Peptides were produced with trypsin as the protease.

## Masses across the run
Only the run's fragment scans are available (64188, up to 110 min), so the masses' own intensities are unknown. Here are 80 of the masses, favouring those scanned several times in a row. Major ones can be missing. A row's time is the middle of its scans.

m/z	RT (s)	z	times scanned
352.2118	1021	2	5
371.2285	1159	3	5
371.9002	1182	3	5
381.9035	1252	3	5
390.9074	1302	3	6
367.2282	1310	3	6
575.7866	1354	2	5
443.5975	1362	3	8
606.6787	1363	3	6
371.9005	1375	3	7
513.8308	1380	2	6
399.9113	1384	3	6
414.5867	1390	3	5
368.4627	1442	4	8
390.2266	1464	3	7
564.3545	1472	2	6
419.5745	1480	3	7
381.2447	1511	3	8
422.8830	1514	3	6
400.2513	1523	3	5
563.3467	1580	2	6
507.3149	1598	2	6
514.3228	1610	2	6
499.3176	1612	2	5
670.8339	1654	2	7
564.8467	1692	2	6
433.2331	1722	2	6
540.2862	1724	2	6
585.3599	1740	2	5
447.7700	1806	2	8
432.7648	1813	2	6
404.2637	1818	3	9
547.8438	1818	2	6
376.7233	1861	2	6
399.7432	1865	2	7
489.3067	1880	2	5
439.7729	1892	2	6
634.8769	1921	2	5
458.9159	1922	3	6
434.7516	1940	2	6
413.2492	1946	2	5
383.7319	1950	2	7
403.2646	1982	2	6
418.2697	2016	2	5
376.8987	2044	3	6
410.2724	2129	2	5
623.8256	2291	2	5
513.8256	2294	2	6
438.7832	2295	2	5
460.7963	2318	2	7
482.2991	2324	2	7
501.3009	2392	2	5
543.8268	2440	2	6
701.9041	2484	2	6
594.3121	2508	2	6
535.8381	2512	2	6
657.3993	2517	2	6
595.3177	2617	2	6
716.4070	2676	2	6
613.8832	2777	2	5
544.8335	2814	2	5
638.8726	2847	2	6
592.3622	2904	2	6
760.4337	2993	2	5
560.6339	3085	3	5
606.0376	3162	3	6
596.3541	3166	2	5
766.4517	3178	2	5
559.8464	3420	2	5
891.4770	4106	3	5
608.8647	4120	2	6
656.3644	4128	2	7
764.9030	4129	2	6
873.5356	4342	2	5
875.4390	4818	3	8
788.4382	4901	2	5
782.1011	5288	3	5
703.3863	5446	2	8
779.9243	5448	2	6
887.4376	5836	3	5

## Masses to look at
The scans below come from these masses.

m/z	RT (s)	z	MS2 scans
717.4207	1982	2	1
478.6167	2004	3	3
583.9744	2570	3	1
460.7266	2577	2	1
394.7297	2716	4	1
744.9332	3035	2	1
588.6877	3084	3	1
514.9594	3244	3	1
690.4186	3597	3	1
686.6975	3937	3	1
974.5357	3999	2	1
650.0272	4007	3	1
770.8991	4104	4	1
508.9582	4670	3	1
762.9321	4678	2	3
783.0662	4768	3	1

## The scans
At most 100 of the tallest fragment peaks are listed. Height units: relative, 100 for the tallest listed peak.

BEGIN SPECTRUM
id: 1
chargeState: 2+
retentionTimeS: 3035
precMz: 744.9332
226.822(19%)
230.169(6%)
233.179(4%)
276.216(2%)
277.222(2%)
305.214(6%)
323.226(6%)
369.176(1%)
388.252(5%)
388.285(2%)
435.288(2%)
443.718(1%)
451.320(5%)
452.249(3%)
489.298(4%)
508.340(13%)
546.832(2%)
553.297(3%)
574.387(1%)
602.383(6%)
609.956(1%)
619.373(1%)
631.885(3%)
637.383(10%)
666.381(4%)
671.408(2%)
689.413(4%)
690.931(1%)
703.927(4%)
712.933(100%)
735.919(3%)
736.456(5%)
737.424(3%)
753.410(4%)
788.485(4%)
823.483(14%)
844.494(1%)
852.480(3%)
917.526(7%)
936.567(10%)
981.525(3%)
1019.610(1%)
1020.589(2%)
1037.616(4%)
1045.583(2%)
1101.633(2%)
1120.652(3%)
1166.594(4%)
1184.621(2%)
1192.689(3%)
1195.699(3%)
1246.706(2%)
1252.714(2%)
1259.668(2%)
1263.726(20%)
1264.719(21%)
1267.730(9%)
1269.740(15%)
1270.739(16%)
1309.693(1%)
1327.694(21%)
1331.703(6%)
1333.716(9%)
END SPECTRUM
Best hit: [+304.2071]-M[+15.9949]TISVEGK[+304.2071], firm
Ions assigned:
parent-CH4SO(2+)	712.933
y5	823.483
y2	508.340
y3	637.383
y6	936.567
b6-CH4SO	917.526
b3-CH4SO	602.383
cleaved tag	305.214
y4	736.456
y1	451.320
b3	666.381
y7	1037.616
b4-CH4SO	689.413
b2-CH4SO	489.298
b5-CH4SO	788.485
b4	753.410
b1	452.249
b2	553.297
b6	981.525
b5	852.480
y7-NH3	1020.589
y3-H2O	619.373
y7-H2O	1019.610

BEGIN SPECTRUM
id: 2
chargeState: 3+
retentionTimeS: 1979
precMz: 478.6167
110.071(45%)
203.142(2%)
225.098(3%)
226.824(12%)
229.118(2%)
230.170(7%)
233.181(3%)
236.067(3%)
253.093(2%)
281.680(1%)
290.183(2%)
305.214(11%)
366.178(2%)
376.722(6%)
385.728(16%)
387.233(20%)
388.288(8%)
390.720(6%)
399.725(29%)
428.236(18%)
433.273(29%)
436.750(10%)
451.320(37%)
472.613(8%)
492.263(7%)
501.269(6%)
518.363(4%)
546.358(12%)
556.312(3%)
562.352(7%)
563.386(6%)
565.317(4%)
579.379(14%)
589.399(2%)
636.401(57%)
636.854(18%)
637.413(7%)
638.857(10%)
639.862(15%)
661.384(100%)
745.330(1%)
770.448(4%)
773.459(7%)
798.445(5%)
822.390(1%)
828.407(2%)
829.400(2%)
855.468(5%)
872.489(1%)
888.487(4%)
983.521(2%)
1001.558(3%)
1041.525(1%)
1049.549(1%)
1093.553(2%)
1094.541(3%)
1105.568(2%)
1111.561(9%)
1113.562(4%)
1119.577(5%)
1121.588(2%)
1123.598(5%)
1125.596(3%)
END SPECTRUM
Best hit: [+304.2071]-QLDHGQK[+304.2071], firm
Ions assigned:
b3	661.384
y3	636.401
H immonium	110.071
y1	451.320
b1	433.273
b4(2+)	399.725
y4(2+)	387.233
b5(2+)	428.236
y2	579.379
b2	546.358
cleaved tag	305.214
parent-H2O(3+)	472.613
y4	773.459
b6(2+)	492.263
y2-NH3	562.352
b4-H2O(2+)	390.720
b4	798.445
b5	855.468
a2	518.363
y5	888.487
a4	770.448
int. DH-CO	225.098
b6	983.521
int. DH	253.093
int. LD	229.118
int. LDH	366.178
y2-NH3(2+)	281.680

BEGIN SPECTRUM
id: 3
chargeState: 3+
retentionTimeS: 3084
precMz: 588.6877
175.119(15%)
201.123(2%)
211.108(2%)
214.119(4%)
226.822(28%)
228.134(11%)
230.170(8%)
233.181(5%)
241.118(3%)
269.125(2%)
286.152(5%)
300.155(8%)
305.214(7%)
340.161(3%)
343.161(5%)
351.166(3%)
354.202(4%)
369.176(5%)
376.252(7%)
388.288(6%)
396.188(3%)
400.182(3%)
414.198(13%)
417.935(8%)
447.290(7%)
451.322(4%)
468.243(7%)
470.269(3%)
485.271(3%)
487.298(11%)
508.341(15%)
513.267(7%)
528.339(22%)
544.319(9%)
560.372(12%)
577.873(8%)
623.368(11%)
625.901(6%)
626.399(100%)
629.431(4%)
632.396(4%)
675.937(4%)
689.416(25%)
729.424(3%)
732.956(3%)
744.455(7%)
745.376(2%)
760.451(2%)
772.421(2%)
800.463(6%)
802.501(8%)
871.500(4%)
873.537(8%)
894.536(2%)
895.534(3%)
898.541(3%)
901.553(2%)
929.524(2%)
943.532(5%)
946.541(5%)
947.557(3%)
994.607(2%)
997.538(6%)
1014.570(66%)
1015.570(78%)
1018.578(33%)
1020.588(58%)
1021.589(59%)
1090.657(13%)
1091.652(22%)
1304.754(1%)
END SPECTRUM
Best hit: ADLNVPVK[+304.2071]DGK[+304.2071], firm
Ions assigned:
y6(2+)	626.399
y4(2+)	528.339
y2	508.341
b4	414.198
y3	623.368
b3	300.155
y5(2+)	577.873
cleaved tag	305.214
b5	513.267
int. PVK[+304.2071]D	744.455
int. DLN	343.161
int. PVK[+304.2071]	629.431
y7(2+)	675.937
y1	451.322
a5	485.271
b4-H2O	396.188
y8(2+)	732.956

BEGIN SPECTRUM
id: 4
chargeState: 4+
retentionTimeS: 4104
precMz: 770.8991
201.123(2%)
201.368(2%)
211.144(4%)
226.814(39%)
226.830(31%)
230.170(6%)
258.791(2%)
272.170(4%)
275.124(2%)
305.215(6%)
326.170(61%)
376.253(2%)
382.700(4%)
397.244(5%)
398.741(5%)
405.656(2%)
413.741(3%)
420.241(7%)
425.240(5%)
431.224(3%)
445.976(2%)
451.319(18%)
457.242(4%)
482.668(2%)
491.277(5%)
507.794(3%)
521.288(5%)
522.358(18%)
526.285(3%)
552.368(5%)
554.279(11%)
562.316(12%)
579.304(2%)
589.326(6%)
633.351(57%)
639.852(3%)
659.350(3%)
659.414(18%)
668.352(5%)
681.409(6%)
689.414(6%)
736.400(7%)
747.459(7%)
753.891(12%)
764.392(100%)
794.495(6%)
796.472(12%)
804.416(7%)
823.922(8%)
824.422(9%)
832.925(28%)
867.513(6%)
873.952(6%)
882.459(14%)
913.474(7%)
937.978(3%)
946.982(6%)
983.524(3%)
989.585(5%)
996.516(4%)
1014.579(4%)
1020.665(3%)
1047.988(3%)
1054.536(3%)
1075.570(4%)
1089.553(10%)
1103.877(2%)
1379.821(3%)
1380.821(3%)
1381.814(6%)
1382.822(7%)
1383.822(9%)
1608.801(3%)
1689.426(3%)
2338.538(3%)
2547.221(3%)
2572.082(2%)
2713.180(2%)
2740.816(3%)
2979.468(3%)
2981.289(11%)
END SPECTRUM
Best hit: [+304.2071]-ADAAMPLDVEVGTGNGTYFAHHAK[+304.2071], firm
Ions assigned:
b5	764.392
int. PLD	326.170
b4	633.351
y13(2+)	832.925
y1	451.319
y3	659.414
y2	522.358
y14(2+)	882.459
b3	562.316
y4	796.472
y11(2+)	753.891
int. PLDVE	554.279
b8	1089.553
y13-H2O(2+) M+1	824.422
y13-H2O(2+)	823.922
a5	736.400
y12(2+)	804.416
y5	867.513
y15(2+)	946.982
y14-NH3(2+)	873.952
y7(2+)	589.326
cleaved tag	305.215
b2	491.277
int. PLDV	425.240
y4(2+)	398.741
y9(2+)	668.352
y16(2+)	996.516
int. PL	211.144
y6	1014.579
y8(2+)	639.852
y15-H2O(2+)	937.978
y6(2+)	507.794
y9-H2O(2+)	659.350
b1	376.253
int. HH	275.124
Further peaks fit a co-eluting peptide: [+304.2071]-DTLILETK[+304.2071], charge 2, m/z 770.98; its peaks: b2 521.288, y2 552.368, y3 681.409, b4 747.459, y4 794.495, b6 989.585, y6 1020.665

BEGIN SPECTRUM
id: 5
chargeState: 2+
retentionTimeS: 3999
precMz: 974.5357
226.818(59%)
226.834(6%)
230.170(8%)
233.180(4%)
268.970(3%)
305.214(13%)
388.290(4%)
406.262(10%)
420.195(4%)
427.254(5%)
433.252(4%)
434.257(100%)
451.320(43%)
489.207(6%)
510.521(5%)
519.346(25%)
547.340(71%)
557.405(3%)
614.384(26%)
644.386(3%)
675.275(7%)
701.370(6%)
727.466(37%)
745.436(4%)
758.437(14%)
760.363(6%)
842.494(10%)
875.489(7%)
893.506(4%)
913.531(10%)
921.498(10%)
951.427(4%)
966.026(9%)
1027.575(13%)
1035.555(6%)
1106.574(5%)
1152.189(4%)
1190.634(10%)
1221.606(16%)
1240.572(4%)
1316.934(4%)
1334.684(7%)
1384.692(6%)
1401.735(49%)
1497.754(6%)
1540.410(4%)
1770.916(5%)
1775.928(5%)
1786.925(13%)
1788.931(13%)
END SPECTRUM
Best hit: [+304.2071]-EIPNYNADLYK[+304.2071], firm
Ions assigned:
b1	434.257
b2	547.340
y9	1401.735
y1	451.320
y3	727.466
y2	614.384
a2	519.346
b8	1221.606
b4	758.437
y6	1027.575
cleaved tag	305.214
y7	1190.634
a1	406.262
y4	842.494
y5	913.531
b5	921.498
parent-NH3(2+)	966.026
b9	1334.684
int. PNYNAD	675.275
y9(2+)	701.370
int. PNYN	489.207
b10	1497.754
b7	1106.574
a5	893.506

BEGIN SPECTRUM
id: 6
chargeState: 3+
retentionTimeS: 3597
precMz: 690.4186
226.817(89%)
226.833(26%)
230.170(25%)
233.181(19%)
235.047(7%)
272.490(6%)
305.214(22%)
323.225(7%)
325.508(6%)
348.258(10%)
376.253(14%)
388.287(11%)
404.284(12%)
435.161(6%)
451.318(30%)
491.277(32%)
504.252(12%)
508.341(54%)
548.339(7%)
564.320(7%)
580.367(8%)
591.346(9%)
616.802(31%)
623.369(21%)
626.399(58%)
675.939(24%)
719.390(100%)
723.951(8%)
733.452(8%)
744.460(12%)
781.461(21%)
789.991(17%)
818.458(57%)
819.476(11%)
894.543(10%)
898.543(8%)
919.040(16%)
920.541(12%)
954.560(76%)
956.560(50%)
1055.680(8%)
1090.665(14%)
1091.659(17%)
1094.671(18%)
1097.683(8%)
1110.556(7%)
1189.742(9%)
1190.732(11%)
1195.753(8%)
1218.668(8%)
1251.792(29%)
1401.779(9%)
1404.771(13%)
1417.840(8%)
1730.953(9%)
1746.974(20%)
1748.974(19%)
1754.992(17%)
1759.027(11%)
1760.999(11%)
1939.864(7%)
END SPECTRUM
Compared with scan 3, this peptide measures about 305.19 Da heavier. The peaks in common include scan 3's y1, y2, y3, y6(2+) and y7(2+). Moved by the same mass: that scan's b4 to 719.390, b5 to 818.458.
Best hit: [+304.2071]-ADLN[+0.9840]VPVK[+304.2071]DGK[+304.2071], firm
Ions assigned:
b4	719.390
y6(2+)	626.399
b5	818.458
y2	508.341
b2	491.277
y1	451.318
y6	1251.792
y7(2+)	675.939
cleaved tag	305.214
y3	623.369
b9(2+)	781.461
y9(2+)	789.991
b1	376.253
int. PVK[+304.2071]D	744.460
a1	348.258
y8(2+)	733.452
b8(2+)	723.951
y4	1055.680
int. K[+304.2071]D	548.339

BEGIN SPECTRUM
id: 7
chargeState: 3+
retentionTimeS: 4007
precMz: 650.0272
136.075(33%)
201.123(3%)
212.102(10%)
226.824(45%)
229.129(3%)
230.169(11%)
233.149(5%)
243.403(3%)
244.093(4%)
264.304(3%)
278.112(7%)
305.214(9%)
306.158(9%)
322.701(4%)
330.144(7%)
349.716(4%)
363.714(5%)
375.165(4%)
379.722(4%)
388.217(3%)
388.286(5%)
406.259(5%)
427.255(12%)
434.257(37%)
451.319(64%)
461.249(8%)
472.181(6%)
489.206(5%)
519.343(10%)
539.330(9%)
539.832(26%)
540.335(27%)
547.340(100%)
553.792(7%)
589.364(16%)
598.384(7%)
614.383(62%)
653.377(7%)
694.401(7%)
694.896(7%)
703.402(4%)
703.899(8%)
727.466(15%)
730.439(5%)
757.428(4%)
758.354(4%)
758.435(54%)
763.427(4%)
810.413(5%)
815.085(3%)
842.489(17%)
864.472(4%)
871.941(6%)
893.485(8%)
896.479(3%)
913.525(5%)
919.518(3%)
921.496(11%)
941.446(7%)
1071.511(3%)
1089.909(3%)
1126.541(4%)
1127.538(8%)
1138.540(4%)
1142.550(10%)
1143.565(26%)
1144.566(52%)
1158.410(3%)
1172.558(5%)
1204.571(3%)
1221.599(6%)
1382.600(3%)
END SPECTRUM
The same neutral mass as scan 5, at another charge and at about the same time. Recurring here: scan 5's b4, b5, b8, y1, y2, y3, y4 and y5.
Best hit: [+304.2071]-EIPNYNADLYK[+304.2071], firm
Ions assigned:
b2	547.340
y1	451.319
y2	614.383
b4	758.435
b1	434.257
Y immonium	136.075
y4	842.489
y3	727.466
b5	921.496
a2	519.343
int. PN	212.102
cleaved tag	305.214
int. NY	278.112
b8	1221.599
a4	730.439
int. PNYN	489.206
a1	406.259
y5	913.525
int. PNY	375.165
b8-NH3	1204.571

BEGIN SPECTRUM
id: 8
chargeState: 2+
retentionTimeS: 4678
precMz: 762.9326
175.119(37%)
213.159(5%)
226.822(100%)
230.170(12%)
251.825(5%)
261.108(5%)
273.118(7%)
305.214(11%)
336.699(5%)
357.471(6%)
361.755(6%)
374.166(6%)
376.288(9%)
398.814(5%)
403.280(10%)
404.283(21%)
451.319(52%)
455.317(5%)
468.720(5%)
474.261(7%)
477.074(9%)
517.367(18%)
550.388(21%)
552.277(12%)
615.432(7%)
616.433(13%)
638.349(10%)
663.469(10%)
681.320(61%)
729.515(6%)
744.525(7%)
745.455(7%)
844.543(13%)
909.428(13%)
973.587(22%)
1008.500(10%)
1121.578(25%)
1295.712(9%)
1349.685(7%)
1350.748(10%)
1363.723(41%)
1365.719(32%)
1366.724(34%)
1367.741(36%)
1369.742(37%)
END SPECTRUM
Best hit: [+304.2071]-VIVLDEVYDR, firm
Ions assigned:
y5	681.320
y1	175.119
y9	1121.578
b6	973.587
b1	404.283
b2	517.367
b3	616.433
y7	909.428
b5	844.543
y4	552.277
cleaved tag	305.214
y8	1008.500
b9	1350.748
a1	376.288
y2-NH3	273.118
b4	729.515

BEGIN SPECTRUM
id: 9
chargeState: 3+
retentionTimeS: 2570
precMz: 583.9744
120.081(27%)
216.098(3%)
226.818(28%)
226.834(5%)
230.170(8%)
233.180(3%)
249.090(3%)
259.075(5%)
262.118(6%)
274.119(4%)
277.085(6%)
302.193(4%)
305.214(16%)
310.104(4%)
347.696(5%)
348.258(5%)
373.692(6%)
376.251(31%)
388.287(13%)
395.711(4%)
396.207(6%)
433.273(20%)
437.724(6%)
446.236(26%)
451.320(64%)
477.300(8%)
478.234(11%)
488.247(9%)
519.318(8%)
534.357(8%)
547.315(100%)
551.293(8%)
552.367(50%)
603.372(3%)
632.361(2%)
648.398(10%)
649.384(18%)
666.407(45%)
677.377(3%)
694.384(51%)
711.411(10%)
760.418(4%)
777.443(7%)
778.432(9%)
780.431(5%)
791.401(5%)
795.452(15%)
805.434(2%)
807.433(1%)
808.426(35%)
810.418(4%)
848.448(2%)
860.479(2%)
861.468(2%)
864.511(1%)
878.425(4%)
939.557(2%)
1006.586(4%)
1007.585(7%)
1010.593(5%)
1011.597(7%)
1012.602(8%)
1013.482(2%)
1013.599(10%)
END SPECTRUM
Best hit: [+304.2071]-AGNFNM[+15.9949]ENTK[+304.2071], firm
Ions assigned:
b3	547.315
y1	451.320
b4	694.384
y2	552.367
y3	666.407
b5	808.426
b1	376.251
F immonium	120.081
b2	433.273
y3-NH3	649.384
cleaved tag	305.214
y4	795.452
y3-H2O	648.398
y4-NH3	778.432
y2-H2O	534.357
a3	519.318
y4-H2O	777.443
int. NF	262.118
int. M[+15.9949]E	277.085
b5-NH3	791.401
a1	348.258
a5	780.431
int. M[+15.9949]E-H2O	259.075
int. NT	216.098
int. M[+15.9949]E-CO	249.090

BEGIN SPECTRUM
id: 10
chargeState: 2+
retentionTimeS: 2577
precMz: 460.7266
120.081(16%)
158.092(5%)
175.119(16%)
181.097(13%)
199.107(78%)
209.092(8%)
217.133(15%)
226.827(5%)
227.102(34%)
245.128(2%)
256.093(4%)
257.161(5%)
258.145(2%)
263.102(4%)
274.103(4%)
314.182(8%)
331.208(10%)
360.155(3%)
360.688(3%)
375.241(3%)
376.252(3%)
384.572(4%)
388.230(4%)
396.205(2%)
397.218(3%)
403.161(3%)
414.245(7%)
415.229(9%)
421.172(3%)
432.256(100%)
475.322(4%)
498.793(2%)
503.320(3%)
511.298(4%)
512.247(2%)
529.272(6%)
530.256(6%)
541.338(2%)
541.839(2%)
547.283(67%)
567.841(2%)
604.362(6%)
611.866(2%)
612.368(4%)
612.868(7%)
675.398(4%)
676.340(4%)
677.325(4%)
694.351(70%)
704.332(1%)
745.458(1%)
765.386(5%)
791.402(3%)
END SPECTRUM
Best hit: no reliable match

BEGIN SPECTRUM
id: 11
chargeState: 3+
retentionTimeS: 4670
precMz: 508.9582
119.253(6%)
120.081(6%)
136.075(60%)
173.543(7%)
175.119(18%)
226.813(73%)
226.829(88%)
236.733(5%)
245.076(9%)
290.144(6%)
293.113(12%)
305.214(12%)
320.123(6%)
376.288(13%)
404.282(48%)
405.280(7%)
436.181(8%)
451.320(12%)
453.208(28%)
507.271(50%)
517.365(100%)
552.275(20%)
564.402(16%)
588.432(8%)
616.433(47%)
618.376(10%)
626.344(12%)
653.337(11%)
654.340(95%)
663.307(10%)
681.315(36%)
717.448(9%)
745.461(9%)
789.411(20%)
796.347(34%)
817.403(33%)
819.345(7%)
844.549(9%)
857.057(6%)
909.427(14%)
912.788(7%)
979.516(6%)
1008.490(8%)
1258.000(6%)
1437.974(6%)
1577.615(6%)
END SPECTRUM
Same neutral mass as scan 8, at another charge and at about the same time. Recurring here: scan 8's b2, b3, b5, y1, y4, y5, y7 and y8.
Best hit: [+304.2071]-VIVLDEVYDR, firm
Ions assigned:
b2	517.365
Y immonium	136.075
b1	404.282
b3	616.433
y5	681.315
y6	796.347
y3	453.208
y4	552.275
y1	175.119
y7	909.427
a1	376.288
cleaved tag	305.214
y5-H2O	663.307
b5	844.549
int. DE	245.076
a3	588.432
y3-NH3	436.181
y8	1008.490
y2	290.144

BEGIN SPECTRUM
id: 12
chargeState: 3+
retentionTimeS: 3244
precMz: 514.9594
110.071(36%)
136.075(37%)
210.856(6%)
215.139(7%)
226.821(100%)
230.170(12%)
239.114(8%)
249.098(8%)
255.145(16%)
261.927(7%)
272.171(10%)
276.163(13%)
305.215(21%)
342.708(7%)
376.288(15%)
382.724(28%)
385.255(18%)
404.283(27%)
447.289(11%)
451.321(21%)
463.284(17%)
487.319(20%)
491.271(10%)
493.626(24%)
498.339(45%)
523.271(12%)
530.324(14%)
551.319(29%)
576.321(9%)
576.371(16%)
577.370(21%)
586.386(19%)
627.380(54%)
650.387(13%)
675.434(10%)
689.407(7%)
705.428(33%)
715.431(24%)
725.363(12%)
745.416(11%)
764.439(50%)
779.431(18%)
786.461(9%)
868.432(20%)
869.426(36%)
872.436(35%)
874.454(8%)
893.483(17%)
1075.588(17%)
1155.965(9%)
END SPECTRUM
Best hit: [+304.2071]-VM[+15.9949]VEHEILPR, firm
Ions assigned:
y5	627.380
y6	764.439
y4	498.339
H immonium	110.071
b2	551.319
y6(2+)	382.724
b1	404.283
b4-CH4SO	715.431
parent-CH4SO(3+)	493.626
cleaved tag	305.215
b2-CH4SO	487.319
b3-CH4SO	586.386
b4	779.431
y3	385.255
y9-CH4SO	1075.588
y7	893.483
y2-NH3	255.145
a1	376.288
b3	650.387
b6(2+)	523.271
y2	272.171

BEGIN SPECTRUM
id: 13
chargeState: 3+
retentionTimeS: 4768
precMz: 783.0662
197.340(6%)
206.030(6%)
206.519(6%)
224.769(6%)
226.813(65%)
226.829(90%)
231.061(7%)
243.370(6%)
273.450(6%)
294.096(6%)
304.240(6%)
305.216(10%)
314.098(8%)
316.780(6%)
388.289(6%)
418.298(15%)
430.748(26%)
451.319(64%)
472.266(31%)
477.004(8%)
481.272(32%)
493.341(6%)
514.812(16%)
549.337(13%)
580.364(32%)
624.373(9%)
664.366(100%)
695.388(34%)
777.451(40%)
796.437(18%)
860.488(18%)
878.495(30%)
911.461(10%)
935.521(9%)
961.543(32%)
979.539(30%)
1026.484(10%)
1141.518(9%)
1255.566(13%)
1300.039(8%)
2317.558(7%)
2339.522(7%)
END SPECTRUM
Best hit: [+304.2071]-LMDLTTLNDDDTDEK[+304.2071], firm
Ions assigned:
b3	664.366
y1	451.319
b4	777.451
y3	695.388
b6-H2O	961.543
y2	580.364
b6	979.539
b5	878.495
y4	796.437
b5-H2O	860.488
b1	418.298
b2	549.337
y8	1255.566
cleaved tag	305.216
y6	1026.484
y5	911.461
y7	1141.518
int. DD	231.061

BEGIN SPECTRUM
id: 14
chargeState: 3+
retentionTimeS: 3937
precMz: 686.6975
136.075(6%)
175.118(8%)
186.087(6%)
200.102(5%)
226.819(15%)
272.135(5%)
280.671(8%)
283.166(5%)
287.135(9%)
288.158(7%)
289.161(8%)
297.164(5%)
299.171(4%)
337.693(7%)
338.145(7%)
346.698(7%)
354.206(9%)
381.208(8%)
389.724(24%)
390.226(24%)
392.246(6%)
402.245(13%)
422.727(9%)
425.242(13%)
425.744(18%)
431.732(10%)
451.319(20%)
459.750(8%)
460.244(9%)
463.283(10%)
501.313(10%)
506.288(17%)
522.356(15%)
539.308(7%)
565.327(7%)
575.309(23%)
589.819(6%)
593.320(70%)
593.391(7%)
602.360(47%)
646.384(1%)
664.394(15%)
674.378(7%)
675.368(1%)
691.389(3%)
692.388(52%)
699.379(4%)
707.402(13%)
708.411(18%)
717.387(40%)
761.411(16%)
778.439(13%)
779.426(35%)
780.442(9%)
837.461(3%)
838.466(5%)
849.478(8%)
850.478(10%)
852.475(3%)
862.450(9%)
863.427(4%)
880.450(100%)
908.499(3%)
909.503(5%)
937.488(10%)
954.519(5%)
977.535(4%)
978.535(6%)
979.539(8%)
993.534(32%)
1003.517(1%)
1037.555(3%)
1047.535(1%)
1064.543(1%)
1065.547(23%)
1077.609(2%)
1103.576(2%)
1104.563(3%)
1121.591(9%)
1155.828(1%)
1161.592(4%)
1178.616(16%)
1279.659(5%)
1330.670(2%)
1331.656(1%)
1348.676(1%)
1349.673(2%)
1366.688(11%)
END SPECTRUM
Best hit: [+304.2071]-SNSVSTGQIYDTVLNR, firm
Ions assigned:
y7	880.450
b3	593.320
b4	692.388
y5	602.360
y6	717.387
b5	779.426
y8	993.534
b8	1065.547
b3-H2O	575.309
b2	506.288
b5-H2O	761.411
a4	664.394
y3	402.245
y12	1366.688
b7	937.488
y4	501.313
y9	1121.591
b6-H2O	862.450
int. TGQ	287.135
y2	289.161
y1	175.118
a3	565.327
b4-H2O	674.378
int. GQ	186.087
Y immonium	136.075
b1	392.246
y2-NH3	272.135
y11	1279.659
int. GQI	299.171
y6-H2O	699.379
y9-NH3	1104.563
a8	1037.555
y12-NH3	1349.673
y9-H2O	1103.576
b4-NH3	675.368
y12-H2O	1348.676
b8-H2O	1047.535
Further peaks fit a co-eluting peptide: [+304.2071]-GTPFAAQVAAEDAAK[+304.2071], charge 3, m/z 685.72; its peaks: y1 451.319, b2 463.283, y2 522.356, y3 593.391, b4 707.402, b5 778.439, y5 837.461, b6 849.478, y6 908.499, b7 977.535, y7 979.539

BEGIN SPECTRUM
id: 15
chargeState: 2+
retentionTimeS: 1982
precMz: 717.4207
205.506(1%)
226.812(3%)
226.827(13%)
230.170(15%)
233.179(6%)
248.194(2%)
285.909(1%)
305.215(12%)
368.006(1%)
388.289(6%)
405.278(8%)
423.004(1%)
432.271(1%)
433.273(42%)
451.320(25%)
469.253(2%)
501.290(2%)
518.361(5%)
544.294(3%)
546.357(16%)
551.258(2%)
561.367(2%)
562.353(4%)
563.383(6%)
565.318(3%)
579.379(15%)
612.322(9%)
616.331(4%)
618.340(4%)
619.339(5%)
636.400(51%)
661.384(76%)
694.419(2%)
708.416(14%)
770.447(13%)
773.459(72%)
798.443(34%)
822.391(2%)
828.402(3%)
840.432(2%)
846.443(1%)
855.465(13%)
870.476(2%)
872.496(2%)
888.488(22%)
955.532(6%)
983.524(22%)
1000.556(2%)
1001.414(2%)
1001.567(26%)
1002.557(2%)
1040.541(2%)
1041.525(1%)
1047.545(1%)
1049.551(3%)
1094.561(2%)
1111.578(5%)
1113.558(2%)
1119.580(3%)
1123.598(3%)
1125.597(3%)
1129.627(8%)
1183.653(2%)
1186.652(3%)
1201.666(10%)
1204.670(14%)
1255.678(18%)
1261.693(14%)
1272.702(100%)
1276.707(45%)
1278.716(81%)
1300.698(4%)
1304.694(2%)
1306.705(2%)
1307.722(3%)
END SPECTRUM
Same neutral mass as scan 2, at another charge and at about the same time. Shared peaks include scan 2's b4, b5, b6, y1, y2, y3, y4 and y5.
Best hit: [+304.2071]-QLDHGQK[+304.2071], firm
Ions assigned:
b3	661.384
y4	773.459
y3	636.400
b1	433.273
b4	798.443
y6	1001.567
y1	451.320
y5	888.488
b6	983.524
b2	546.357
y2	579.379
parent-H2O(2+)	708.416
b5	855.465
a4	770.447
cleaved tag	305.215
a1	405.278
a6	955.532
a2	518.361
y2-NH3	562.353
y6(2+)	501.290
y2-H2O	561.367
y5-H2O	870.476

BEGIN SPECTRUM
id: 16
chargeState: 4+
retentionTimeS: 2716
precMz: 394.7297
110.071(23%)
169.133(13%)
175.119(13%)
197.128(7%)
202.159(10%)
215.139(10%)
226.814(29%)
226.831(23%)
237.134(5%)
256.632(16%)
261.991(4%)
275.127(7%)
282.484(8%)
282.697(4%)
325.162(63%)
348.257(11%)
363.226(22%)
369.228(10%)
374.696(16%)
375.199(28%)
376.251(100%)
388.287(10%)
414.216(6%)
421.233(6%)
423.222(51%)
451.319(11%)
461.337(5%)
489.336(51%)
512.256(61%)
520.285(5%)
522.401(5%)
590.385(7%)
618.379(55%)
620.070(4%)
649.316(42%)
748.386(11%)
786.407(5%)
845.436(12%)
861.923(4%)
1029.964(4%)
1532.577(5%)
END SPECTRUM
Best hit: [+304.2071]-AIEIPVHHAER, firm
Ions assigned:
b1	376.251
y5(2+)	325.162
y4	512.256
b3	618.379
y7(2+)	423.222
b2	489.336
y5	649.316
y3	375.199
H immonium	110.071
y6(2+)	374.696
y4(2+)	256.632
y1	175.119
int. PV-CO	169.133
y7	845.436
a1	348.257
y6	748.386
y7(3+)	282.484
int. HH	275.127
a3	590.385
int. PV	197.128
y7-H2O(2+)	414.216
a2	461.337
int. VH	237.134

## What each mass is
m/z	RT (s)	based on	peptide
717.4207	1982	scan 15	[+304.2071]-QLDHGQK[+304.2071]
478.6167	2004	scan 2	[+304.2071]-QLDHGQK[+304.2071]
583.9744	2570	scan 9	[+304.2071]-AGNFNM[+15.9949]ENTK[+304.2071]
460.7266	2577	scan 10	unassigned
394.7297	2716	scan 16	[+304.2071]-AIEIPVHHAER
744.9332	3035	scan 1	[+304.2071]-M[+15.9949]TISVEGK[+304.2071]
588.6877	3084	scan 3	ADLNVPVK[+304.2071]DGK[+304.2071]
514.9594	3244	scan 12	[+304.2071]-VM[+15.9949]VEHEILPR
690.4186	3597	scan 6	[+304.2071]-ADLN[+0.9840]VPVK[+304.2071]DGK[+304.2071]
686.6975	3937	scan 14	[+304.2071]-SNSVSTGQIYDTVLNR
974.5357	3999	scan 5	[+304.2071]-EIPNYNADLYK[+304.2071]
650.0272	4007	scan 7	[+304.2071]-EIPNYNADLYK[+304.2071]
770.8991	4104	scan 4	[+304.2071]-ADAAMPLDVEVGTGNGTYFAHHAK[+304.2071]
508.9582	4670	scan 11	[+304.2071]-VIVLDEVYDR
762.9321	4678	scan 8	[+304.2071]-VIVLDEVYDR
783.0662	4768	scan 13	[+304.2071]-LMDLTTLNDDDTDEK[+304.2071]